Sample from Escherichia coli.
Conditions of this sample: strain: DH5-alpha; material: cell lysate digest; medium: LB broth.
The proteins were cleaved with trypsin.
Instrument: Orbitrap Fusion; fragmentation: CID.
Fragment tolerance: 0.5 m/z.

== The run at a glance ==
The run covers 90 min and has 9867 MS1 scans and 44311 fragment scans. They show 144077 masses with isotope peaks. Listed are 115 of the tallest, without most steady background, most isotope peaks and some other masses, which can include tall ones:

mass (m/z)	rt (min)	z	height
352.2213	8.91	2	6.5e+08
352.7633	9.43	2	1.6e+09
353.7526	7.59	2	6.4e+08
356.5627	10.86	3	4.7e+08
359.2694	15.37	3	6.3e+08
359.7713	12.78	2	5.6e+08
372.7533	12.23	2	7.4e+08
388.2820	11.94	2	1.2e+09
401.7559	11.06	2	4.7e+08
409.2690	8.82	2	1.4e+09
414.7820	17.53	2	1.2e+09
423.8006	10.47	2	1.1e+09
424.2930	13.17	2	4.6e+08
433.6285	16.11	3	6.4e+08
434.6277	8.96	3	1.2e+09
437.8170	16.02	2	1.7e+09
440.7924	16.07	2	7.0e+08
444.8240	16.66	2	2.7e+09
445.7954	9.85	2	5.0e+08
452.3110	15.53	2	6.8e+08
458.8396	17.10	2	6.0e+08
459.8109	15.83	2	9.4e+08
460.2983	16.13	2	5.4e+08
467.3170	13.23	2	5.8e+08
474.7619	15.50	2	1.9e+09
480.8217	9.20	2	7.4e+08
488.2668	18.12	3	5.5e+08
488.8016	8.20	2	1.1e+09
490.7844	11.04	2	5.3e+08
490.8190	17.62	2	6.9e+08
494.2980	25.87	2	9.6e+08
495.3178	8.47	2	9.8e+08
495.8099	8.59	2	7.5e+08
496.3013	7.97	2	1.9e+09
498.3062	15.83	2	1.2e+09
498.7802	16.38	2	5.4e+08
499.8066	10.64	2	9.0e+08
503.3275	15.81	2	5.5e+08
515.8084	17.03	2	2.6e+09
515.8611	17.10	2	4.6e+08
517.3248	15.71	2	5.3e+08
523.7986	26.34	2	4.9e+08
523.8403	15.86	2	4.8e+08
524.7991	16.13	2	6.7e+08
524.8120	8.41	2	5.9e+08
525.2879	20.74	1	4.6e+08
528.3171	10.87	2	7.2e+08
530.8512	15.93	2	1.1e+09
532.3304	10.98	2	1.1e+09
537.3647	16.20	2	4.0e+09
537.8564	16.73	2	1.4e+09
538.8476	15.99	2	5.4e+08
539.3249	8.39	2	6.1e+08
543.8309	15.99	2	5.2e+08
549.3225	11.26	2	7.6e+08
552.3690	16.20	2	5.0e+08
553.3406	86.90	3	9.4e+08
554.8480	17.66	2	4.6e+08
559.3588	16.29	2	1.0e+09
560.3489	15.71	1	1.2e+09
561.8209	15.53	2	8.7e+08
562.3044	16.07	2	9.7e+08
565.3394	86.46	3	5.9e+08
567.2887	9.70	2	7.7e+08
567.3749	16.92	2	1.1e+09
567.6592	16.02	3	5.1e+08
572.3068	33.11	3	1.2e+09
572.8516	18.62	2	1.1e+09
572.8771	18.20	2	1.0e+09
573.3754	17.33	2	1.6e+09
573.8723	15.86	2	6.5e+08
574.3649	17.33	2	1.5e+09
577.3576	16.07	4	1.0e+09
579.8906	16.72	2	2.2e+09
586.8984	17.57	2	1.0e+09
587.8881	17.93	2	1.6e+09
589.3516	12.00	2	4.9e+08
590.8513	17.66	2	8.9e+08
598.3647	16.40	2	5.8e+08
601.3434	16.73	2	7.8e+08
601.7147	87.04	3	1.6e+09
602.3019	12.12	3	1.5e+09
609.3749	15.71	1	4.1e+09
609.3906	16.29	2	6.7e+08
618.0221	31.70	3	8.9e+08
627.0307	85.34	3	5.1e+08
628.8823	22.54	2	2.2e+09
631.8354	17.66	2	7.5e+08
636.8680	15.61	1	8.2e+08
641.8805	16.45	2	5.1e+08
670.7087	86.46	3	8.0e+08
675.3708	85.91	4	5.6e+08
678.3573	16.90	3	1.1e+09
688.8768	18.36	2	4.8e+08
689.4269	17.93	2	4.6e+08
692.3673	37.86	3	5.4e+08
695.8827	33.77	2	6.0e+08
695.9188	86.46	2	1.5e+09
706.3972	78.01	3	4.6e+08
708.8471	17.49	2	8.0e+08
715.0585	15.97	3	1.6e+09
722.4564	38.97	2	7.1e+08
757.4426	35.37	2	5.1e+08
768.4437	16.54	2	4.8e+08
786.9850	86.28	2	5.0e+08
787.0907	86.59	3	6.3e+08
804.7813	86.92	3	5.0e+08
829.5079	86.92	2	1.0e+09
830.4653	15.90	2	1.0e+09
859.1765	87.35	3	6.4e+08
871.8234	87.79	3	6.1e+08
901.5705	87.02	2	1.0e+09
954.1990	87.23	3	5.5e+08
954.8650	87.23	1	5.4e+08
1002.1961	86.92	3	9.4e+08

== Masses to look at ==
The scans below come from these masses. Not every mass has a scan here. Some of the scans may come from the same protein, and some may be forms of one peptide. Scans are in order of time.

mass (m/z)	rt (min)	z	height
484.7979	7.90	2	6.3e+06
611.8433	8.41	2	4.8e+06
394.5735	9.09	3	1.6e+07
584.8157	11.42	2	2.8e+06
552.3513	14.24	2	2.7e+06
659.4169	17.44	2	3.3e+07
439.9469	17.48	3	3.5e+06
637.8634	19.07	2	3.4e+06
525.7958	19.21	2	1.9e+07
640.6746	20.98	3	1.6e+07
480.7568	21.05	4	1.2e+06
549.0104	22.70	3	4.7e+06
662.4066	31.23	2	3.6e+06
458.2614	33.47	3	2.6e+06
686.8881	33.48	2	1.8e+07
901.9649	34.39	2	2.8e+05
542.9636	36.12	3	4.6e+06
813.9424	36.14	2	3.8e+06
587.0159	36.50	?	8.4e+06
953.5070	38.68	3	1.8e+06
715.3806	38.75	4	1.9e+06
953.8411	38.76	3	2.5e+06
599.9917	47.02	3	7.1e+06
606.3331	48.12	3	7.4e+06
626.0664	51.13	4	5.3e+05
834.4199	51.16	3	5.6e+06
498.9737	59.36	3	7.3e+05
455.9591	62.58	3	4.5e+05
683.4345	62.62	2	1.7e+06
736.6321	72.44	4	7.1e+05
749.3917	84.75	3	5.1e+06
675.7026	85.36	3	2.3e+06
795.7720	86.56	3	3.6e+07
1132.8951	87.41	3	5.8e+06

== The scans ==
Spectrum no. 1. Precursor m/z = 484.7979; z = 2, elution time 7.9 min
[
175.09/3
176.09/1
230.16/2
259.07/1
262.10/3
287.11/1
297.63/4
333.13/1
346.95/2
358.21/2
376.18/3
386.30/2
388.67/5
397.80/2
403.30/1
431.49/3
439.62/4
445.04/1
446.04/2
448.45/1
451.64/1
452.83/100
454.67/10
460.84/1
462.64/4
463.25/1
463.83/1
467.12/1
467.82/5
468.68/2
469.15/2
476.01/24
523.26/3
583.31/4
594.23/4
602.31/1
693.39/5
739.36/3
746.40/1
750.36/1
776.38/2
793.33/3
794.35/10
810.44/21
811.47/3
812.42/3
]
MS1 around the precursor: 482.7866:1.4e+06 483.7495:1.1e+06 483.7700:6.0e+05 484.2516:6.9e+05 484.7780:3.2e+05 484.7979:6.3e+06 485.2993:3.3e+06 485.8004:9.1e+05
Proposed peptide: [+229.1629]-GVHAVTR
Certainty: 98%
Source protein: DNA-directed RNA polymerase subunit beta' (rpoC, P0A8T8)
Fragment ions: 175.09 y1 | 583.31 y5 | 386.30 b2 | 523.26 b3 | 594.23 b4 | 693.39 b5 | 794.35 b6 | 776.38 b6-H2O | 476.01 precursor-H2O^2+

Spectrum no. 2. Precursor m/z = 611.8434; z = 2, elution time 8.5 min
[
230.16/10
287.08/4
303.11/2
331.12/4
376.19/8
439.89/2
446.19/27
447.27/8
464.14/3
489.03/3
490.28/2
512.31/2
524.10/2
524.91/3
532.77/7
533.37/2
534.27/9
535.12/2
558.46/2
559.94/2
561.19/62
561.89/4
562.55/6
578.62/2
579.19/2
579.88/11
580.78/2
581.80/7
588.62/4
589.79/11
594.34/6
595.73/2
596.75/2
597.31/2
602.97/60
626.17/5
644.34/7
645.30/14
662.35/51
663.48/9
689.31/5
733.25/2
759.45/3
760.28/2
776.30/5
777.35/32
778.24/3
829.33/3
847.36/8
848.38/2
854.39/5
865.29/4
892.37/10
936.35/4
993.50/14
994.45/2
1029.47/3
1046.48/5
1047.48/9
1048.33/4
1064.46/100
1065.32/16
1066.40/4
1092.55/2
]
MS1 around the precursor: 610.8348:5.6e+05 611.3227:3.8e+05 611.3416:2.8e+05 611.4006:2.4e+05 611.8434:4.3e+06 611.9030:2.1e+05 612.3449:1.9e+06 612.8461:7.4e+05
Proposed peptide: [+229.1629]-TDDQSAK[+229.1629]
Certainty: 99%
Source protein: Shikimate kinase 1 (aroK, P0A6D9)
Fragment ions: 376.19 y1 | 447.27 y2 | 534.27 y3 | 662.35 y4 | 777.35 y5 | 892.37 y6 | 331.12 b1 | 446.19 b2 | 561.19 b3 | 689.31 b4 | 776.30 b5 | 847.36 b6 | 644.34 y4-H2O | 645.30 y4-NH3 | 759.45 y5-H2O | 829.33 b6-H2O | 602.97 precursor-H2O^2+ | 535.12 y3 13C | 663.48 y4 13C | 778.24 y5 13C | 848.38 b6 13C

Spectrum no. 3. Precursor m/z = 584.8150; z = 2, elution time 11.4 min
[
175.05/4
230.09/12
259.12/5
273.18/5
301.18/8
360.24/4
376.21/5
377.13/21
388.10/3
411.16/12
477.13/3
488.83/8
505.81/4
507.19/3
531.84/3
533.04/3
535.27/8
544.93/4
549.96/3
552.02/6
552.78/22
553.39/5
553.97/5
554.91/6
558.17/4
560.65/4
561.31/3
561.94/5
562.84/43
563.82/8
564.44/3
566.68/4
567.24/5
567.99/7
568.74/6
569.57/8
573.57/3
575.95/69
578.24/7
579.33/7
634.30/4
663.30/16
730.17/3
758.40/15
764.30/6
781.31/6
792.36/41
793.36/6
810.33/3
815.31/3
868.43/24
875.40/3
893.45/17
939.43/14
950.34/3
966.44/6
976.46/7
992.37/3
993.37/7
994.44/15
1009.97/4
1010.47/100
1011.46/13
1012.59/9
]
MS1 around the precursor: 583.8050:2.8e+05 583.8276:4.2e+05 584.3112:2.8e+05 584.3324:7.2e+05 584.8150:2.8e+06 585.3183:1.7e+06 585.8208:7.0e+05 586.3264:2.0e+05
Proposed peptide: [+229.1629]-ASFQETTR
Certainty: 99%
Source protein: DNA-directed RNA polymerase subunit beta' (rpoC, P0A8T8)
Fragment ions: 175.05 y1 | 377.13 y3 | 634.30 y5 | 781.31 y6 | 868.43 y7 | 301.18 b1 | 535.27 b3 | 663.30 b4 | 792.36 b5 | 893.45 b6 | 994.44 b7 | 259.12 y2-NH3 | 875.40 b6-H2O | 976.46 b7-H2O | 273.18 a1 | 507.19 a3 | 966.44 a7 | 575.95 precursor-H2O^2+ | 793.36 b5 13C

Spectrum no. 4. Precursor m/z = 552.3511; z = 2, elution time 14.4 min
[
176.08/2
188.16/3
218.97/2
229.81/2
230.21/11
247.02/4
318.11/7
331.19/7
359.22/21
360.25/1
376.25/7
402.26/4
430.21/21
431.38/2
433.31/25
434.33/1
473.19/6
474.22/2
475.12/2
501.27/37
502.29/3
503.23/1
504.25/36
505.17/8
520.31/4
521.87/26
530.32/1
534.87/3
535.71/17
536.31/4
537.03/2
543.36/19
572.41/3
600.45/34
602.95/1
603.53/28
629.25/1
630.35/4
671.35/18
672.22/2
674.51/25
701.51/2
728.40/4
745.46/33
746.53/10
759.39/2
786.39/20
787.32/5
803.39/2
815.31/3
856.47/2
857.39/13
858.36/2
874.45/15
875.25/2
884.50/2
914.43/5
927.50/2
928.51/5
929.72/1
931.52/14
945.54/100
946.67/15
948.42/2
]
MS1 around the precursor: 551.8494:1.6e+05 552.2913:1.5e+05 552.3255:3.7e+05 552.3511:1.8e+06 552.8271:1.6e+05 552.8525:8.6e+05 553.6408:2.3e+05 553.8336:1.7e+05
Proposed peptide: [+229.1629]-EAAVAGK[+229.1629]
Certainty: 99%
Source protein: DNA-directed RNA polymerase subunit beta' (rpoC, P0A8T8)
Fragment ions: 376.25 y1 | 433.31 y2 | 504.25 y3 | 603.53 y4 | 674.51 y5 | 745.46 y6 | 359.22 b1 | 430.21 b2 | 501.27 b3 | 600.45 b4 | 671.35 b5 | 331.19 a1 | 402.26 a2 | 473.19 a3 | 572.41 a4 | 543.36 precursor-H2O^2+ | 360.25 b1 13C | 431.38 b2 13C | 434.33 y2 13C | 502.29 b3 13C | 505.17 y3 13C | 672.22 b5 13C | 746.53 y6 13C

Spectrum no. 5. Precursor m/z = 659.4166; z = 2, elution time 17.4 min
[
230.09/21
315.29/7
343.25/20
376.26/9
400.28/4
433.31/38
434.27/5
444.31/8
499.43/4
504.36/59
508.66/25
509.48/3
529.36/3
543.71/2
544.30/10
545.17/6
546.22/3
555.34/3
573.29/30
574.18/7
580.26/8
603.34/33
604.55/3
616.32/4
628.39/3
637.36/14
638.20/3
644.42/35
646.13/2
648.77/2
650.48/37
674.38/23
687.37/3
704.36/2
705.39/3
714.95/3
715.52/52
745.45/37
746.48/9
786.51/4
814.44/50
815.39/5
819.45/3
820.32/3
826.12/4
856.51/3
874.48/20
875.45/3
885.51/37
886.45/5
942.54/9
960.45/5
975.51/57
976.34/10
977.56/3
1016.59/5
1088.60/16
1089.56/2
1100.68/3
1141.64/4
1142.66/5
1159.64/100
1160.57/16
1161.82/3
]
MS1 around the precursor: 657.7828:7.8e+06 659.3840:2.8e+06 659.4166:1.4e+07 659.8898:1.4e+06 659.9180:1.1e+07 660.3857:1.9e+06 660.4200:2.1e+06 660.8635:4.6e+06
Against scan 4, this peptide measures about 214.13 Da heavier. Recurring here: scan 4's y1, y2, y3, y4, y5 and y6. Shifted by that mass: that scan's b1 to 573.29 (b3 here), b2 to 644.42 (b4 here), b3 to 715.52 (b5 here), b4 to 814.44 (b6 here), b5 to 885.51 (b7 here).
Proposed peptide: [+229.1629]-LTEAAVAGK[+229.1629]
Certainty: 99%
Source protein: DNA-directed RNA polymerase subunit beta' (rpoC, P0A8T8)
Fragment ions: 376.26 y1 | 433.31 y2 | 504.36 y3 | 603.34 y4 | 674.38 y5 | 745.45 y6 | 874.48 y7 | 975.51 y8 | 343.25 b1 | 444.31 b2 | 573.29 b3 | 644.42 b4 | 715.52 b5 | 814.44 b6 | 885.51 b7 | 942.54 b8 | 856.51 y7-H2O | 555.34 b3-H2O | 315.29 a1 | 687.37 a5 | 786.51 a6 | 650.48 precursor-H2O^2+ | 434.27 y2 13C | 574.18 b3 13C | 746.48 y6 13C | 815.39 b6 13C | 875.45 y7 13C | 886.45 b7 13C | 976.34 y8 13C

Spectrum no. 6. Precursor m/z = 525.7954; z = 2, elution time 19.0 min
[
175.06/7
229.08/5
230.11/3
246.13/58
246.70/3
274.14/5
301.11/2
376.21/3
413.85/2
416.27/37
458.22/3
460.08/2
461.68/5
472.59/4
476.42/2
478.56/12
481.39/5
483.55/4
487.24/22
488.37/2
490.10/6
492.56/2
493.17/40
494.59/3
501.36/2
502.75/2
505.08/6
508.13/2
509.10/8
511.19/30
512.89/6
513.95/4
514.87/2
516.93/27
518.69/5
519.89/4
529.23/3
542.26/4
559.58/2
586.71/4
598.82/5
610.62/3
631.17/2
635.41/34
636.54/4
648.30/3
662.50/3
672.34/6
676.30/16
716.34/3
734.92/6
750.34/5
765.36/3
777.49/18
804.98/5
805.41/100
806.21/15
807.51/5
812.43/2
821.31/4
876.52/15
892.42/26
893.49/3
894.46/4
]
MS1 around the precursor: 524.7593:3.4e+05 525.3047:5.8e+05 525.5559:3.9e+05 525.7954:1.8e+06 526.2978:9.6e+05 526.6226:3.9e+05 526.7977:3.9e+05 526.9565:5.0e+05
Proposed peptide: [+229.1629]-ADLFEAR
Certainty: 98%
Source protein: DNA-directed RNA polymerase subunit beta' (rpoC, P0A8T8)
Fragment ions: 175.06 y1 | 246.13 y2 | 635.41 y5 | 750.34 y6 | 301.11 b1 | 416.27 b2 | 529.23 b3 | 676.30 b4 | 805.41 b5 | 876.52 b6 | 229.08 y2-NH3 | 511.19 b3-H2O | 501.36 a3 | 777.49 a5 | 516.93 precursor-H2O^2+ | 636.54 y5 13C | 806.21 b5 13C

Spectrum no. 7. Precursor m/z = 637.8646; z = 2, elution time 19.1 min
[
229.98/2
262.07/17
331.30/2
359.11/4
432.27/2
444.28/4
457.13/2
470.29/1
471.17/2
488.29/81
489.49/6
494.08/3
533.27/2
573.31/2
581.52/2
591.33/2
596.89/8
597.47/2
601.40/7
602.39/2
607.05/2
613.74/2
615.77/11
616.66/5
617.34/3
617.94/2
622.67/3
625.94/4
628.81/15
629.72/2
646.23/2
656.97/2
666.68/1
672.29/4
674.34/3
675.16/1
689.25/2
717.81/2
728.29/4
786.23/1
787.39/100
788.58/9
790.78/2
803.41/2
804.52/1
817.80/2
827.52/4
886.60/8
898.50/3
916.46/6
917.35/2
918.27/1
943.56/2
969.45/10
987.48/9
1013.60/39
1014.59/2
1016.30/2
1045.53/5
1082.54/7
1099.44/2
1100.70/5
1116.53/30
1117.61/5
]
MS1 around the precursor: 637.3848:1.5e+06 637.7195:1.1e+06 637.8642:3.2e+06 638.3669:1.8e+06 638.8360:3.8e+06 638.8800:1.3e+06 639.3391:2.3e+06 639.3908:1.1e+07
Proposed peptide: [+229.1629]-EEIADVTIR
Certainty: 99%
Source protein: Shikimate kinase 1 (aroK, P0A6D9)
Fragment ions: 674.34 y6 | 916.46 y8 | 359.11 b1 | 601.40 b3 | 672.29 b4 | 886.60 b6 | 987.48 b7 | 1100.70 b8 | 898.50 y8-H2O | 969.45 b7-H2O | 1082.54 b8-H2O | 488.29 y4 or b2 | 787.39 y7 or b5 | 628.81 precursor-H2O^2+ | 602.39 b3 13C | 675.16 y6 13C | 917.35 y8 13C

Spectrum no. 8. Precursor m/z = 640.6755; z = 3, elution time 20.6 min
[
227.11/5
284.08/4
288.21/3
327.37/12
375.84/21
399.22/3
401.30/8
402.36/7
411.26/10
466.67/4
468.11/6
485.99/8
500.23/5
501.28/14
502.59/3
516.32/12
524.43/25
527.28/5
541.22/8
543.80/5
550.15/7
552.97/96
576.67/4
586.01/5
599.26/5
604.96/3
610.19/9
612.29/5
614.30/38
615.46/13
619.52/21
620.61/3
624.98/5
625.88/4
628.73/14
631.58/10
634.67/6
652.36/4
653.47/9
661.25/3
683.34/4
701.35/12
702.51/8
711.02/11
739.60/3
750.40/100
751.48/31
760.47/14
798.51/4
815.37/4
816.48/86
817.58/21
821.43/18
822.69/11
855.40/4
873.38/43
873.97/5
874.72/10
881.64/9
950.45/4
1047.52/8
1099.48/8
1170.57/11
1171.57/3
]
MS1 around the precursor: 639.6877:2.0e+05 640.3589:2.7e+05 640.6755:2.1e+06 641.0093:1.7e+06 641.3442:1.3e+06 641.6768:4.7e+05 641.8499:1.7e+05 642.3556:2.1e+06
Proposed peptide: [+229.1629]-GDVISDGPEAPHDILR
Certainty: 99%
Source protein: DNA-directed RNA polymerase subunit beta' (rpoC, P0A8T8)
Fragment ions: 288.21 y2 | 401.30 y3 | 516.32 y4 | 653.47 y5 | 327.37 y5^2+ | 750.40 y6 | 375.84 y6^2+ | 821.43 y7 | 411.26 y7^2+ | 950.45 y8 | 1047.52 y9 | 524.43 y9^2+ | 552.97 y10^2+ | 610.19 y11^2+ | 501.28 b3 | 614.30 b4 | 701.35 b5 | 816.48 b6 | 485.99 b8^2+ | 1099.48 b9 | 1170.57 b10 | 586.01 b10^2+ | 543.80 y10-H2O^2+ | 683.34 b5-H2O | 855.40 b7-H2O | 541.22 b9-H2O^2+ | 873.38 b7 or b15^2+ | 615.46 b4 13C | 751.48 y6 13C | 1171.57 b10 13C

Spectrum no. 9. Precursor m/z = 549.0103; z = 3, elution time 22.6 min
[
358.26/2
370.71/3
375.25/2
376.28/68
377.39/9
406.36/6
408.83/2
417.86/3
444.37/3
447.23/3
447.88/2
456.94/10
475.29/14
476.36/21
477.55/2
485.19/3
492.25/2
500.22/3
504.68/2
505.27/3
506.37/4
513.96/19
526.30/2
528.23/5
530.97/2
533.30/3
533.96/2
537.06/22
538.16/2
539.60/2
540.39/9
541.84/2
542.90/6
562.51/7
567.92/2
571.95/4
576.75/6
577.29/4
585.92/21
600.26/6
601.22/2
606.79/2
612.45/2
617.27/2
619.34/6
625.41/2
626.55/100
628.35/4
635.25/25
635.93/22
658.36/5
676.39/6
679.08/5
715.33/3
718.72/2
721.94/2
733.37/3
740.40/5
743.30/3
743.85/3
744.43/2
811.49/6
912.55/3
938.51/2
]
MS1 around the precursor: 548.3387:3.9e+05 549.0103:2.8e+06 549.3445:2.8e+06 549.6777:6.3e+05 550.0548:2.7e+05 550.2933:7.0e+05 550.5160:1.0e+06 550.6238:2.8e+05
Proposed peptide: [+229.1629]-QGIVLATGGGSVK[+229.1629]
Certainty: 99%
Source protein: Shikimate kinase 1 (aroK, P0A6D9)
Fragment ions: 376.28 y1 | 475.29 y2 | 619.34 y4 | 676.39 y5 | 733.37 y6 | 417.86 y7^2+ | 528.23 b3 | 740.40 b5 | 811.49 b6 | 912.55 b7 | 456.94 b7^2+ | 513.96 b9^2+ | 585.92 b11^2+ | 635.25 b12^2+ | 658.36 y5-H2O | 476.36 b8-H2O^2+ | 626.55 b12-H2O^2+ | 377.39 y1 13C

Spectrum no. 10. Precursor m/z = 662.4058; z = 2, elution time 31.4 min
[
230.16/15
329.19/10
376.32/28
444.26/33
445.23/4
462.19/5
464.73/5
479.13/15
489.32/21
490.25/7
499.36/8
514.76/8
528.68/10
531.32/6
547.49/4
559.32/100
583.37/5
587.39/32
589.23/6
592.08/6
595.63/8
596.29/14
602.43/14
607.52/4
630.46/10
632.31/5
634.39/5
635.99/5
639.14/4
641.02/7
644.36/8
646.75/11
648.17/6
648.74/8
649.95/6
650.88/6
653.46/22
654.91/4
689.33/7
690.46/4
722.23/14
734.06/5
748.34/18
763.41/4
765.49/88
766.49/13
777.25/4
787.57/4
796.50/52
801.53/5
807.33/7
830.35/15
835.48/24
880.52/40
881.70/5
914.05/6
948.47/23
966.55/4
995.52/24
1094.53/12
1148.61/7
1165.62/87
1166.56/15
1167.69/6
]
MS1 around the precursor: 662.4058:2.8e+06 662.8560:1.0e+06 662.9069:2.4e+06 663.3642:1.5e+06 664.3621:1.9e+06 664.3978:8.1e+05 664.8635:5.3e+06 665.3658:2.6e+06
Proposed peptide: [+229.1629]-VDDYIIK[+229.1629]
Certainty: 99%
Source protein: Pole-localizer protein TmaR (tmaR, P0A8M8)
Fragment ions: 376.32 y1 | 489.32 y2 | 602.43 y3 | 765.49 y4 | 880.52 y5 | 995.52 y6 | 329.19 b1 | 444.26 b2 | 559.32 b3 | 722.23 b4 | 835.48 b5 | 948.47 b6 | 531.32 a3 | 653.46 precursor-H2O^2+ | 445.23 b2 13C | 490.25 y2 13C | 766.49 y4 13C | 881.70 y5 13C

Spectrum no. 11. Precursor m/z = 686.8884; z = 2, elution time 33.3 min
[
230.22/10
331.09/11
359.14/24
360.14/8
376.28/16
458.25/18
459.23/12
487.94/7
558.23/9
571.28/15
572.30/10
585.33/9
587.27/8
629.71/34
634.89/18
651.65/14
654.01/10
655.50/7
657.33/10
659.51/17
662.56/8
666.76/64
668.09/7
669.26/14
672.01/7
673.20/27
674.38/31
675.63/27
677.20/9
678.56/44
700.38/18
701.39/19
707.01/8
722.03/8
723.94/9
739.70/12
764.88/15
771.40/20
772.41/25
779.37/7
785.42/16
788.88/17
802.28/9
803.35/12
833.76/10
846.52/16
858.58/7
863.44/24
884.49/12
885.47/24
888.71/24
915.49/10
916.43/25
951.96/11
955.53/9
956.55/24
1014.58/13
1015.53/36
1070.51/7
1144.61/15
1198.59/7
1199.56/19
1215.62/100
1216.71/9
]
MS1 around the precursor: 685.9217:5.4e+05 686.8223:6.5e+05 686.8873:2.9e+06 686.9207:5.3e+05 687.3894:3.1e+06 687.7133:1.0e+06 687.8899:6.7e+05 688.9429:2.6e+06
Proposed peptide: [+229.1629]-EVLEALANER
Certainty: 99%
Source protein: Shikimate kinase 1 (aroK, P0A6D9)
Fragment ions: 673.20 y6 | 802.28 y7 | 915.49 y8 | 1014.58 y9 | 359.14 b1 | 458.25 b2 | 571.28 b3 | 700.38 b4 | 771.40 b5 | 884.49 b6 | 955.53 b7 | 1198.59 b9 | 331.09 a1 | 360.14 b1 13C

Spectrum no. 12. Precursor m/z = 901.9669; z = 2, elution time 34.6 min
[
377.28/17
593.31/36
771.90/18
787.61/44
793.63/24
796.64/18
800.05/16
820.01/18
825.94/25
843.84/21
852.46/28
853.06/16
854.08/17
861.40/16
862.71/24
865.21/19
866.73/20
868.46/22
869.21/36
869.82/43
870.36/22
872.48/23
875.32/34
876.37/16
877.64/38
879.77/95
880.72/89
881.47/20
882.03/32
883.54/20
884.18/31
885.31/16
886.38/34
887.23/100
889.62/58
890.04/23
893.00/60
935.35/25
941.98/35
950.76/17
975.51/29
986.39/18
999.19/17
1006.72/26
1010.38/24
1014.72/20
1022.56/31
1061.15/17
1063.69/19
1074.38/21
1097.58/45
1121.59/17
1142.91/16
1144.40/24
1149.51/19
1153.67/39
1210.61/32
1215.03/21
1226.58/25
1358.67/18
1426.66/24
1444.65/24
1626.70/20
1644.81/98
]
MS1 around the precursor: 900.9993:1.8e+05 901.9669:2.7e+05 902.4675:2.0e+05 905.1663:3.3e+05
Proposed peptide: [+229.1629]-ESFISAASFQETTR
Certainty: 75%
Other candidates: anything else (25%)
Source protein: DNA-directed RNA polymerase subunit beta' (rpoC, P0A8T8), if the peptide is right
Fragment ions: 377.28 y3 | 868.46 y7 | 1010.38 y9 | 1097.58 y10 | 1210.61 y11 | 1444.65 y13 | 593.31 b3 | 1022.56 b8 | 1426.66 b11 or y13-H2O | 893.00 precursor-H2O^2+

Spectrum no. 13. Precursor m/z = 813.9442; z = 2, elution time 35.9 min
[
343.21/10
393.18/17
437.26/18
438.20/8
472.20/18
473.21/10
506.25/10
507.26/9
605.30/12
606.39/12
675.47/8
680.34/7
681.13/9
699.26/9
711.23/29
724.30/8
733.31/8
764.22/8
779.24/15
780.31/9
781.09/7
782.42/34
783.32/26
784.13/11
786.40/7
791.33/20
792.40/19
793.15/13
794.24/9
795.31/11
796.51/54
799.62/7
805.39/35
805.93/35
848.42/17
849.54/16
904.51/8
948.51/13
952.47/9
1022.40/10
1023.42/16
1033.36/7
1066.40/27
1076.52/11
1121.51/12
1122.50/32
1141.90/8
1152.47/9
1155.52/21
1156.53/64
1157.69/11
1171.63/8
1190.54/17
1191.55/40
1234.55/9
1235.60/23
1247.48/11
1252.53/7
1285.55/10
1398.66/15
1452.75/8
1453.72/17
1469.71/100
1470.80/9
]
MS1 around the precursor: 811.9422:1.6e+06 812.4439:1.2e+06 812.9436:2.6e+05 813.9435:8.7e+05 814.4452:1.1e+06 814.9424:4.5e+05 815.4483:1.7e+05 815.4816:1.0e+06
Proposed peptide: [+229.1629]-YIVNEVQDVYR
Certainty: 90%
Source protein: DNA-directed RNA polymerase subunit beta' (rpoC, P0A8T8)
Fragment ions: 437.26 y3 | 680.34 y5 | 779.24 y6 | 1022.40 y8 | 1121.51 y9 | 1234.55 y10 | 393.18 b1 | 506.25 b2 | 605.30 b3 | 848.42 b5 | 1190.54 b8 | 1452.75 b10 | 780.31 y6 13C

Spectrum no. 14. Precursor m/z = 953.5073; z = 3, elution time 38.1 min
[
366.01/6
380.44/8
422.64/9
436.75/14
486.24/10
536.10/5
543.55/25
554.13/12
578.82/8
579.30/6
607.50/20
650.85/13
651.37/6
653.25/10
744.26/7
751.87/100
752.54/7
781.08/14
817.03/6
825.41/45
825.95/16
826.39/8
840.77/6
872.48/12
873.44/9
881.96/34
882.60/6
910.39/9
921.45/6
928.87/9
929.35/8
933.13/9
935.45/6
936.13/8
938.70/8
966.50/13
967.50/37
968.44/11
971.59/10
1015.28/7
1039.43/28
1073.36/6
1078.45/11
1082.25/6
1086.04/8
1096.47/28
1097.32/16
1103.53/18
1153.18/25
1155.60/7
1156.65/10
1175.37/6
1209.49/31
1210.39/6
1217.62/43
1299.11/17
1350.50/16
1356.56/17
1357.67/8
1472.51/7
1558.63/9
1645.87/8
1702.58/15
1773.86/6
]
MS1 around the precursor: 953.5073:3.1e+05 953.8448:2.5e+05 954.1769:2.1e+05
Proposed peptide: [+229.1629]-K[+229.1629]ATIVNAGSSDFLEGEQVEYSR
Certainty: 99%
Source protein: DNA-directed RNA polymerase subunit beta' (rpoC, P0A8T8)
Fragment ions: 554.13 y4 | 653.25 y5 | 781.08 y6 | 910.39 y7 | 967.50 y8 | 1096.47 y9 | 1209.49 y10 | 1356.56 y11 | 1558.63 y13 | 1645.87 y14 | 1702.58 y15 | 1773.86 y16 | 380.44 b3^2+ | 872.48 b4 | 436.75 b4^2+ | 971.59 b5 | 486.24 b5^2+ | 543.55 b6^2+ | 1156.65 b7 | 578.82 b7^2+ | 607.50 b8^2+ | 650.85 b9^2+ | 751.87 b11^2+ | 825.41 b12^2+ | 881.96 b13^2+ | 1039.43 b16^2+ | 1103.53 b17^2+ | 1153.18 b18^2+ | 1217.62 b19^2+ | 1299.11 b20^2+ | 536.10 y4-H2O | 1078.45 y9-H2O | 935.45 y17-H2O^2+ | 966.50 b15-NH3^2+ or b15-H2O^2+ | 968.44 y8 13C | 1097.32 y9 13C | 1210.39 y10 13C | 1357.67 y11 13C

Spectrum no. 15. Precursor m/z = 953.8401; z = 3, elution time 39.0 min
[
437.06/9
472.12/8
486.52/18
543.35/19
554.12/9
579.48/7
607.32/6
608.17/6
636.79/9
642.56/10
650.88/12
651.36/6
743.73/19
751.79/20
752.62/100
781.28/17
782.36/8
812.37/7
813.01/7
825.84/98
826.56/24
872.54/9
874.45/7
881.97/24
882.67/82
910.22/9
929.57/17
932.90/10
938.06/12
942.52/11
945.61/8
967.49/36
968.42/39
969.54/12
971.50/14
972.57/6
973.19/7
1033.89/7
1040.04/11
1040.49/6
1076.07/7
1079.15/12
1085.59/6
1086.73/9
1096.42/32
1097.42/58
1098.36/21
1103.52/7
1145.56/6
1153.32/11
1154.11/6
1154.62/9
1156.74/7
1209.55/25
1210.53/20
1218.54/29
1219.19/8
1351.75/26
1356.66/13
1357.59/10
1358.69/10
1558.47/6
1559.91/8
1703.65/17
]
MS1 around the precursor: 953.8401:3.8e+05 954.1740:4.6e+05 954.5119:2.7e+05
Proposed peptide: [+229.1629]-K[+229.1629]ATIVNAGSSDFLEGEQVEYSR via the M+1 peak
Certainty: 85%
Other candidates: anything else (15%)
Source protein: DNA-directed RNA polymerase subunit beta' (rpoC, P0A8T8)
Fragment ions: 554.12 y4 | 781.28 y6 | 910.22 y7 | 967.49 y8 | 1096.42 y9 | 1209.55 y10 | 1356.66 y11 | 1558.47 y13 | 872.54 b4 | 437.06 b4^2+ | 971.50 b5 | 486.52 b5^2+ | 1085.59 b6 | 543.35 b6^2+ | 1156.74 b7 | 607.32 b8^2+ | 650.88 b9^2+ | 751.79 b11^2+ | 825.84 b12^2+ | 881.97 b13^2+ | 1040.04 b16^2+ | 1103.52 b17^2+ | 1153.32 b18^2+ | 782.36 y6 13C | 972.57 b5 13C | 1210.53 y10 13C | 1357.59 y11 13C

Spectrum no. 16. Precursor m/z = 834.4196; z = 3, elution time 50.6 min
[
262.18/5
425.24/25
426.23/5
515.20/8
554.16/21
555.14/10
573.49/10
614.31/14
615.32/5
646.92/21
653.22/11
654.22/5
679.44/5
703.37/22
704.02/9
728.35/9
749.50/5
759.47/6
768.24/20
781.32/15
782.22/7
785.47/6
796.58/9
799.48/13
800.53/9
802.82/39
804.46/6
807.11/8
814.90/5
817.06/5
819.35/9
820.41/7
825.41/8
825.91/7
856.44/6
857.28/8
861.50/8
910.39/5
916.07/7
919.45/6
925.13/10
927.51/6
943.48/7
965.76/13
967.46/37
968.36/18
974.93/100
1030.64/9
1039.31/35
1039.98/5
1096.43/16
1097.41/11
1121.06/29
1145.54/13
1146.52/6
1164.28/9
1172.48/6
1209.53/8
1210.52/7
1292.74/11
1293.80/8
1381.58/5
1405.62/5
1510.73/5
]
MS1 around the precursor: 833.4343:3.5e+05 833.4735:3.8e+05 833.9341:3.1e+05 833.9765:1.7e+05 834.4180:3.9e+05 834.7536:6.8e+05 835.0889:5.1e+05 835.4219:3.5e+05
Compared with scan 14, the neutral mass is about 357.26 Da lighter. Shared peaks include scan 14's y4, y5, y6, y7, y8, y9 and y10. Shifted by that mass, divided by the ion's charge: that scan's b4 to 515.20 (b3 here), b5 to 614.31 (b4 here), b7 to 799.48 (b6 here), b11^2+ to 573.49 (b10^2+ here), b12^2+ to 646.92 (b11^2+ here).
Proposed peptide: [+229.1629]-ATIVNAGSSDFLEGEQVEYSR
Certainty: 99%
Source protein: DNA-directed RNA polymerase subunit beta' (rpoC, P0A8T8)
Fragment ions: 262.18 y2 | 425.24 y3 | 554.16 y4 | 653.22 y5 | 781.32 y6 | 910.39 y7 | 967.46 y8 | 1096.43 y9 | 1209.53 y10 | 515.20 b3 | 614.31 b4 | 728.35 b5 | 799.48 b6 | 856.44 b7 | 943.48 b8 | 1145.54 b10 | 573.49 b10^2+ | 1292.74 b11 | 646.92 b11^2+ | 1405.62 b12 | 703.37 b12^2+ | 768.24 b13^2+ | 796.58 b14^2+ | 925.13 b16^2+ | 974.93 b17^2+ | 1039.31 b18^2+ | 1164.28 b20^2+ | 916.07 b16-H2O^2+ | 1030.64 b9 or b18-NH3^2+ | 426.23 y3 13C | 555.14 y4 13C | 615.32 b4 13C | 654.22 y5 13C | 782.22 y6 13C | 800.53 b6 13C | 968.36 y8 13C | 1097.41 y9 13C | 1146.52 b10 13C | 1210.52 y10 13C | 1293.80 b11 13C

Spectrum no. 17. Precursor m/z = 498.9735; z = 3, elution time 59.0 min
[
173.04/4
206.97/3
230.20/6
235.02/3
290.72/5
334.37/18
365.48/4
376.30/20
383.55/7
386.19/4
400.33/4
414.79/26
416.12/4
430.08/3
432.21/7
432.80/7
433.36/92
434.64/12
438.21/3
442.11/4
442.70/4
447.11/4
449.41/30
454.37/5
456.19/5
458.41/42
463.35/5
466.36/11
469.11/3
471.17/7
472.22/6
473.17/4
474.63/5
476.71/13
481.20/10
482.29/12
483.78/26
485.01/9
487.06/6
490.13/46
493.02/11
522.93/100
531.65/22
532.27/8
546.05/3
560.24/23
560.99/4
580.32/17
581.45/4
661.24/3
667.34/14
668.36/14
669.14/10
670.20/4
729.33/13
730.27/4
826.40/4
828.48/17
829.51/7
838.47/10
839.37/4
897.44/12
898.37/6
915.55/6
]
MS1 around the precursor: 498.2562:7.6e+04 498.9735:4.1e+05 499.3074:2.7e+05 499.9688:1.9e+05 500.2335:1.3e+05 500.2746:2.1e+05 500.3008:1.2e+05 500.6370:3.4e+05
Proposed peptide: [+229.1629]-EISGIVSFGK[+229.1629]
Certainty: 99%
Source protein: DNA-directed RNA polymerase subunit beta' (rpoC, P0A8T8)
Fragment ions: 376.30 y1 | 433.36 y2 | 580.32 y3 | 667.34 y4 | 334.37 y4^2+ | 729.33 b5 | 828.48 b6 | 414.79 b6^2+ | 915.55 b7 | 458.41 b7^2+ | 531.65 b8^2+ | 560.24 b9^2+ | 897.44 b7-H2O | 449.41 b7-H2O^2+ | 522.93 b8-H2O^2+ | 493.02 precursor-H2O^3+ | 581.45 y3 13C | 730.27 b5 13C | 829.51 b6 13C | 898.37 b7-H2O 13C

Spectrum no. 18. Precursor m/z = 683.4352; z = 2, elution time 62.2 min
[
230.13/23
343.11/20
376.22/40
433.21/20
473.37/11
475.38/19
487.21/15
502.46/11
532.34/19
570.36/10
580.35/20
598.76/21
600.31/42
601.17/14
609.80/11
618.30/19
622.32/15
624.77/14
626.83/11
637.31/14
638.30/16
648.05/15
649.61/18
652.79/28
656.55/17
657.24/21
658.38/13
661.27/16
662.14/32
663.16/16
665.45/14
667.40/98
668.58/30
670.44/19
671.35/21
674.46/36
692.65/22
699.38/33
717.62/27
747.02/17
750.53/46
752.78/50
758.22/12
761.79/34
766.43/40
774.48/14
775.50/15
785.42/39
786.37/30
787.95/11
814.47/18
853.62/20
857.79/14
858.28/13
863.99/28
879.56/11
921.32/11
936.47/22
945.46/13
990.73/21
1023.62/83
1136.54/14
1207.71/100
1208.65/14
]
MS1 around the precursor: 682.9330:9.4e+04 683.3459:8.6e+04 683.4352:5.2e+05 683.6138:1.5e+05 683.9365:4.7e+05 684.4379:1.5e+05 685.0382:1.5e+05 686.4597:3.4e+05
Against scan 17, the neutral mass is about 129.04 Da lighter. Shared peaks include that scan's y1, y2, y3 and y4. Moved by the same mass: scan 17's b5 to 600.31 (b4 here), b6 to 699.38 (b5 here).
Proposed peptide: [+229.1629]-ISGIVSFGK[+229.1629]
Certainty: 99%
Source protein: DNA-directed RNA polymerase subunit beta' (rpoC, P0A8T8)
Fragment ions: 376.22 y1 | 433.21 y2 | 580.35 y3 | 667.40 y4 | 766.43 y5 | 879.56 y6 | 936.47 y7 | 1023.62 y8 | 343.11 b1 | 487.21 b3 | 600.31 b4 | 699.38 b5 | 674.46 precursor-H2O^2+ | 601.17 b4 13C | 668.58 y4 13C

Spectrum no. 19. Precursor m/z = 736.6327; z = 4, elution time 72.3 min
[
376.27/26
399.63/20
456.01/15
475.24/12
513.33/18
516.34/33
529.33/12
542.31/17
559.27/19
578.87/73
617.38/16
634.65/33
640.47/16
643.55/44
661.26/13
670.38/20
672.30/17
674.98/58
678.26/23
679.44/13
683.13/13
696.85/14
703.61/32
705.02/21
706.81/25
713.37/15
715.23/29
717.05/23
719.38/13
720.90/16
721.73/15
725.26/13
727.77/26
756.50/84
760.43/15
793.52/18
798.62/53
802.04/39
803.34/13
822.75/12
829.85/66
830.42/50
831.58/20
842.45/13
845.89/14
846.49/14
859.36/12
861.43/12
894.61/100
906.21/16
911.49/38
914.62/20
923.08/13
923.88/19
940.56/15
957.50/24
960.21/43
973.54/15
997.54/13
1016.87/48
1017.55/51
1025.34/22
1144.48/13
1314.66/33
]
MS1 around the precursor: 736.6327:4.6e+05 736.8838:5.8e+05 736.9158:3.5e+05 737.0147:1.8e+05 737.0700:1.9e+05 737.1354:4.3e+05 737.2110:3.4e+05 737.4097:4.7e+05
Proposed peptide: [+229.1629]-QLAQQLNMEFYDSDQEIEK[+229.1629]R
Certainty: 99%
Source protein: Shikimate kinase 1 (aroK, P0A6D9)
Fragment ions: 661.26 y3 | 516.34 y6^2+ | 617.38 y8^2+ | 674.98 y9^2+ | 756.50 y10^2+ | 829.85 y11^2+ | 894.61 y12^2+ | 960.21 y13^2+ | 640.47 y13^3+ | 1016.87 y14^2+ | 542.31 b3 | 670.38 b4 | 911.49 b6 | 717.05 b10^2+ | 798.62 b11^2+ or b5

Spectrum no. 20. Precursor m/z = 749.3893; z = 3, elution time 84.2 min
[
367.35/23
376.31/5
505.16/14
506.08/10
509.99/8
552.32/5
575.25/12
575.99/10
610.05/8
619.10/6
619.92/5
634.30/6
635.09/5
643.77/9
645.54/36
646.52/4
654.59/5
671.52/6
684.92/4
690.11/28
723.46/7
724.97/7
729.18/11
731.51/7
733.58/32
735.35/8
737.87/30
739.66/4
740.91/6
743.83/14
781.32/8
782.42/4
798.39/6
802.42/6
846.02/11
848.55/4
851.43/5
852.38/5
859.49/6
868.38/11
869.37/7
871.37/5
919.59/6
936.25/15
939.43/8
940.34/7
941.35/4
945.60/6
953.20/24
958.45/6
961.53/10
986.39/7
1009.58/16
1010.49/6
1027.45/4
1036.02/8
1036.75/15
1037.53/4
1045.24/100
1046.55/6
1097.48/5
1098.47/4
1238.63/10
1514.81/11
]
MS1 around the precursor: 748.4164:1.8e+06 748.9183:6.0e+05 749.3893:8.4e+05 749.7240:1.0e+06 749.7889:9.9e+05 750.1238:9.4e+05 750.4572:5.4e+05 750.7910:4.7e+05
Compared with scan 3, the neutral mass is about 1077.53 Da heavier. Recurring here: that scan's y5, y6 and y7.
Proposed peptide: [+229.1629]-ASLATESFISAASFQETTR
Certainty: 90%
Source protein: DNA-directed RNA polymerase subunit beta' (rpoC, P0A8T8)
Fragment ions: 634.30 y5 | 781.32 y6 | 868.38 y7 | 939.43 y8 | 1097.48 y10 | 802.42 b6 | 575.25 b9^2+ | 654.59 b11^2+ | 690.11 b12^2+ | 733.58 b13^2+ | 851.43 y7-NH3 | 610.05 b10-H2O^2+ | 645.54 b11-H2O^2+ | 1027.45 b18-H2O^2+ | 1036.75 b18^2+ or b8 | 782.42 y6 13C | 869.37 y7 13C | 1098.47 y10 13C

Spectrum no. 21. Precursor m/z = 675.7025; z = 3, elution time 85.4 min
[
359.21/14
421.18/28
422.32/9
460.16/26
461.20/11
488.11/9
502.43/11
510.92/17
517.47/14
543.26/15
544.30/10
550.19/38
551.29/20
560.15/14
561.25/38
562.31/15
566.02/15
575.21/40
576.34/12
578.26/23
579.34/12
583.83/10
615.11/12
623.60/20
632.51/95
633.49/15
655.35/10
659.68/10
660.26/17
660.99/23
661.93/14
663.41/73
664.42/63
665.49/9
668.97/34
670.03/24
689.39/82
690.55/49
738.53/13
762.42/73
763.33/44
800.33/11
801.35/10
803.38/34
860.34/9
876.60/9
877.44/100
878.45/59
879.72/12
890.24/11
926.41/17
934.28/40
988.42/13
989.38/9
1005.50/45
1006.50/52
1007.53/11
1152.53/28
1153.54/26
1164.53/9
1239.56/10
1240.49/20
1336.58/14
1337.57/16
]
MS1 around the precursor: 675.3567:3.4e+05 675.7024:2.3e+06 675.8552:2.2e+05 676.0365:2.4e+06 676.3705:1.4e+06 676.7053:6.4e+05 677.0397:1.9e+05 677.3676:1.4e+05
Proposed peptide: ETTK[+229.1629]PSFQDVLEFVR
Certainty: 99%
Source protein: Pole-localizer protein TmaR (tmaR, P0A8M8)
Fragment ions: 421.18 y3 | 550.19 y4 | 663.41 y5 | 762.42 y6 | 877.44 y7 | 1005.50 y8 | 1152.53 y9 | 1239.56 y10 | 1336.58 y11 | 668.97 y11^2+ | 689.39 b4 | 510.92 b7^2+ | 575.21 b8^2+ | 632.51 b9^2+ | 738.53 b11^2+ | 803.38 b12^2+ | 876.60 b13^2+ | 422.32 y3 13C | 763.33 y6 13C | 878.45 y7 13C | 1153.54 y9 13C

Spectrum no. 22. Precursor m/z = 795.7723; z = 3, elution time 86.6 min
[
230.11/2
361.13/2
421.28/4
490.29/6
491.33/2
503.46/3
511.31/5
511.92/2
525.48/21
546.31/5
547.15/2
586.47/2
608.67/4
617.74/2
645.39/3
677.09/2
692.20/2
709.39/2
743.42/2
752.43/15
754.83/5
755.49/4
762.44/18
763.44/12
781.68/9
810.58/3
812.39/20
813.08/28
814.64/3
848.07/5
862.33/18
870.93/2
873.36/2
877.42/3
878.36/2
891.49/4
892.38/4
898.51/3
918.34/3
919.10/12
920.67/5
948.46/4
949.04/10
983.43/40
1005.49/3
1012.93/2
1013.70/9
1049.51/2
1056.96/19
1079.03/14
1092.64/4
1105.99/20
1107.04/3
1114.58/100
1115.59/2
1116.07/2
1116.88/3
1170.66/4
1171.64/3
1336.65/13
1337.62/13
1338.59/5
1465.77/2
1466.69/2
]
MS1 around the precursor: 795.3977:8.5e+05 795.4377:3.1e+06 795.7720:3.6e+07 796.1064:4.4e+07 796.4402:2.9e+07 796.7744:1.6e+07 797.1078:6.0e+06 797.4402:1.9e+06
Compared with scan 21, the neutral mass is about 360.21 Da heavier. Recurring here: scan 21's y3, y6, y7, y8 and y11. Moved by the same mass, divided by the ion's charge: scan 21's b4 to 1049.51 (b5 here), b8^2+ to 754.83 (b9^2+ here), b9^2+ to 812.39 (b10^2+ here), b12^2+ to 983.43 (b13^2+ here), b13^2+ to 1056.96 (b14^2+ here).
Proposed peptide: [+229.1629]-METTK[+229.1629]PSFQDVLEFVR
Certainty: 99%
Source protein: Pole-localizer protein TmaR (tmaR, P0A8M8)
Fragment ions: 421.28 y3 | 762.44 y6 | 877.42 y7 | 1005.49 y8 | 503.46 y8^2+ | 1336.65 y11 | 948.46 y14^2+ | 361.13 b1 | 490.29 b2 | 692.20 b4 | 1049.51 b5 | 525.48 b5^2+ | 754.83 b9^2+ | 812.39 b10^2+ | 862.33 b11^2+ | 983.43 b13^2+ | 1056.96 b14^2+ | 1105.99 b15^2+ | 645.39 y5-H2O | 491.33 b2 13C | 1337.62 y11 13C

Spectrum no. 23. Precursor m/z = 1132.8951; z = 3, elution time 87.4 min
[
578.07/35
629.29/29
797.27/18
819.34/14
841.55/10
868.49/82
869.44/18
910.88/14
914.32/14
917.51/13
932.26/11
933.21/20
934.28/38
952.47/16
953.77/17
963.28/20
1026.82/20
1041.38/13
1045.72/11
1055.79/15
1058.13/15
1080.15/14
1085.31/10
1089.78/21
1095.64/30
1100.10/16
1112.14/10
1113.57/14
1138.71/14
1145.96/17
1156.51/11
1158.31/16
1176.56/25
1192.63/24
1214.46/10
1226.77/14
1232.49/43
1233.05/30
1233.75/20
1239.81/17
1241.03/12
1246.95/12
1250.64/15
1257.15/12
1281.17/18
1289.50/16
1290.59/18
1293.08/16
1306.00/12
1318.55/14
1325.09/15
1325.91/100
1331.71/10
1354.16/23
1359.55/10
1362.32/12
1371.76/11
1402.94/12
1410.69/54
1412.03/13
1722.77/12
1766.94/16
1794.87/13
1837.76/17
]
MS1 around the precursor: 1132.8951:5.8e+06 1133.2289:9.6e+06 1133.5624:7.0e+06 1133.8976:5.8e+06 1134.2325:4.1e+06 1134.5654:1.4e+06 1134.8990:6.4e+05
Proposed peptide: [+229.1629]-AAGEAPAAPQVTAEDASASLAELLNAGLGGSDNE
Certainty: 90%
Source protein: DNA-directed RNA polymerase subunit beta' (rpoC, P0A8T8)
Fragment ions: 578.07 y6 | 819.34 y9 | 933.21 y10 | 1359.55 y14 | 629.29 b5 | 797.27 b7 | 868.49 b8 | 1192.63 b11 | 1766.94 b17 | 1837.76 b18 | 963.28 b19^2+ | 1232.49 b24^2+ | 1289.50 b25^2+ | 1325.09 b26^2+ | 1410.69 b28^2+ | 869.44 b8 13C

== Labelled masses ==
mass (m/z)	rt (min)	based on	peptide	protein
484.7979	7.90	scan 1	[+229.1629]-GVHAVTR	rpoC
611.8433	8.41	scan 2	[+229.1629]-TDDQSAK[+229.1629]	aroK
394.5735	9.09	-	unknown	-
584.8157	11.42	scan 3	[+229.1629]-ASFQETTR	rpoC
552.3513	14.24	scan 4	[+229.1629]-EAAVAGK[+229.1629]	rpoC
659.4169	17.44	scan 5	[+229.1629]-LTEAAVAGK[+229.1629]	rpoC
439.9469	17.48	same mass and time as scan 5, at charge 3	[+229.1629]-LTEAAVAGK[+229.1629]	rpoC
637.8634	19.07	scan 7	[+229.1629]-EEIADVTIR	aroK
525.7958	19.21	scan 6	[+229.1629]-ADLFEAR	rpoC
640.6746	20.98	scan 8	[+229.1629]-GDVISDGPEAPHDILR	rpoC
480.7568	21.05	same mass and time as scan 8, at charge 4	[+229.1629]-GDVISDGPEAPHDILR	rpoC
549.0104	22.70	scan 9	[+229.1629]-QGIVLATGGGSVK[+229.1629]	aroK
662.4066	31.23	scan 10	[+229.1629]-VDDYIIK[+229.1629]	tmaR
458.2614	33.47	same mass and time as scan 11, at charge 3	[+229.1629]-EVLEALANER	aroK
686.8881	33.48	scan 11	[+229.1629]-EVLEALANER	aroK
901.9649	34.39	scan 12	[+229.1629]-ESFISAASFQETTR (uncertain)	rpoC, if the peptide is right
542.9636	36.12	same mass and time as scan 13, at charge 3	[+229.1629]-YIVNEVQDVYR	rpoC
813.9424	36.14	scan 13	[+229.1629]-YIVNEVQDVYR	rpoC
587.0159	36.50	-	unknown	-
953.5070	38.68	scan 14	[+229.1629]-K[+229.1629]ATIVNAGSSDFLEGEQVEYSR	rpoC
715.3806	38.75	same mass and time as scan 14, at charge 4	[+229.1629]-K[+229.1629]ATIVNAGSSDFLEGEQVEYSR	rpoC
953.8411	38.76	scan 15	[+229.1629]-K[+229.1629]ATIVNAGSSDFLEGEQVEYSR via the M+1 peak	rpoC
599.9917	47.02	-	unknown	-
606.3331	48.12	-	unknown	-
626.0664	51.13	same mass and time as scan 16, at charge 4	[+229.1629]-ATIVNAGSSDFLEGEQVEYSR	rpoC
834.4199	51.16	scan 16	[+229.1629]-ATIVNAGSSDFLEGEQVEYSR	rpoC
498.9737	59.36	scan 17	[+229.1629]-EISGIVSFGK[+229.1629]	rpoC
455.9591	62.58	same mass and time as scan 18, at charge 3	[+229.1629]-ISGIVSFGK[+229.1629]	rpoC
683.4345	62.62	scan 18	[+229.1629]-ISGIVSFGK[+229.1629]	rpoC
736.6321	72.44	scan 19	[+229.1629]-QLAQQLNMEFYDSDQEIEK[+229.1629]R	aroK
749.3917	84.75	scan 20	[+229.1629]-ASLATESFISAASFQETTR	rpoC
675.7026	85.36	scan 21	ETTK[+229.1629]PSFQDVLEFVR	tmaR
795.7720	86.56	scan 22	[+229.1629]-METTK[+229.1629]PSFQDVLEFVR	tmaR
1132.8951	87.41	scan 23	[+229.1629]-AAGEAPAAPQVTAEDASASLAELLNAGLGGSDNE	rpoC

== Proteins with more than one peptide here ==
- Scans 1, 3, 4, 5, 6, 8, 13, 14, 15, 16, 17, 18, 20 and 23: 13 peptides of DNA-directed RNA polymerase subunit beta' (rpoC, P0A8T8). These scans cover residues 1142-1148, 1158-1167, 1207-1222, 1225-1242, 1263-1284, 1312-1330, 1332-1340 and 1374-1407 of its 1407 residues. Scan 12 may belong here too.
- Scans 2, 7, 9, 11 and 19: 5 peptides of Shikimate kinase 1 (aroK, P0A6D9). These scans cover residues 23-42, 74-86, 131-140 and 145-160 of its 173 residues.
- Scans 10, 21 and 22: 3 peptides of Pole-localizer protein TmaR (tmaR, P0A8M8). These scans cover residues 1-16 and 76-82 of its 109 residues.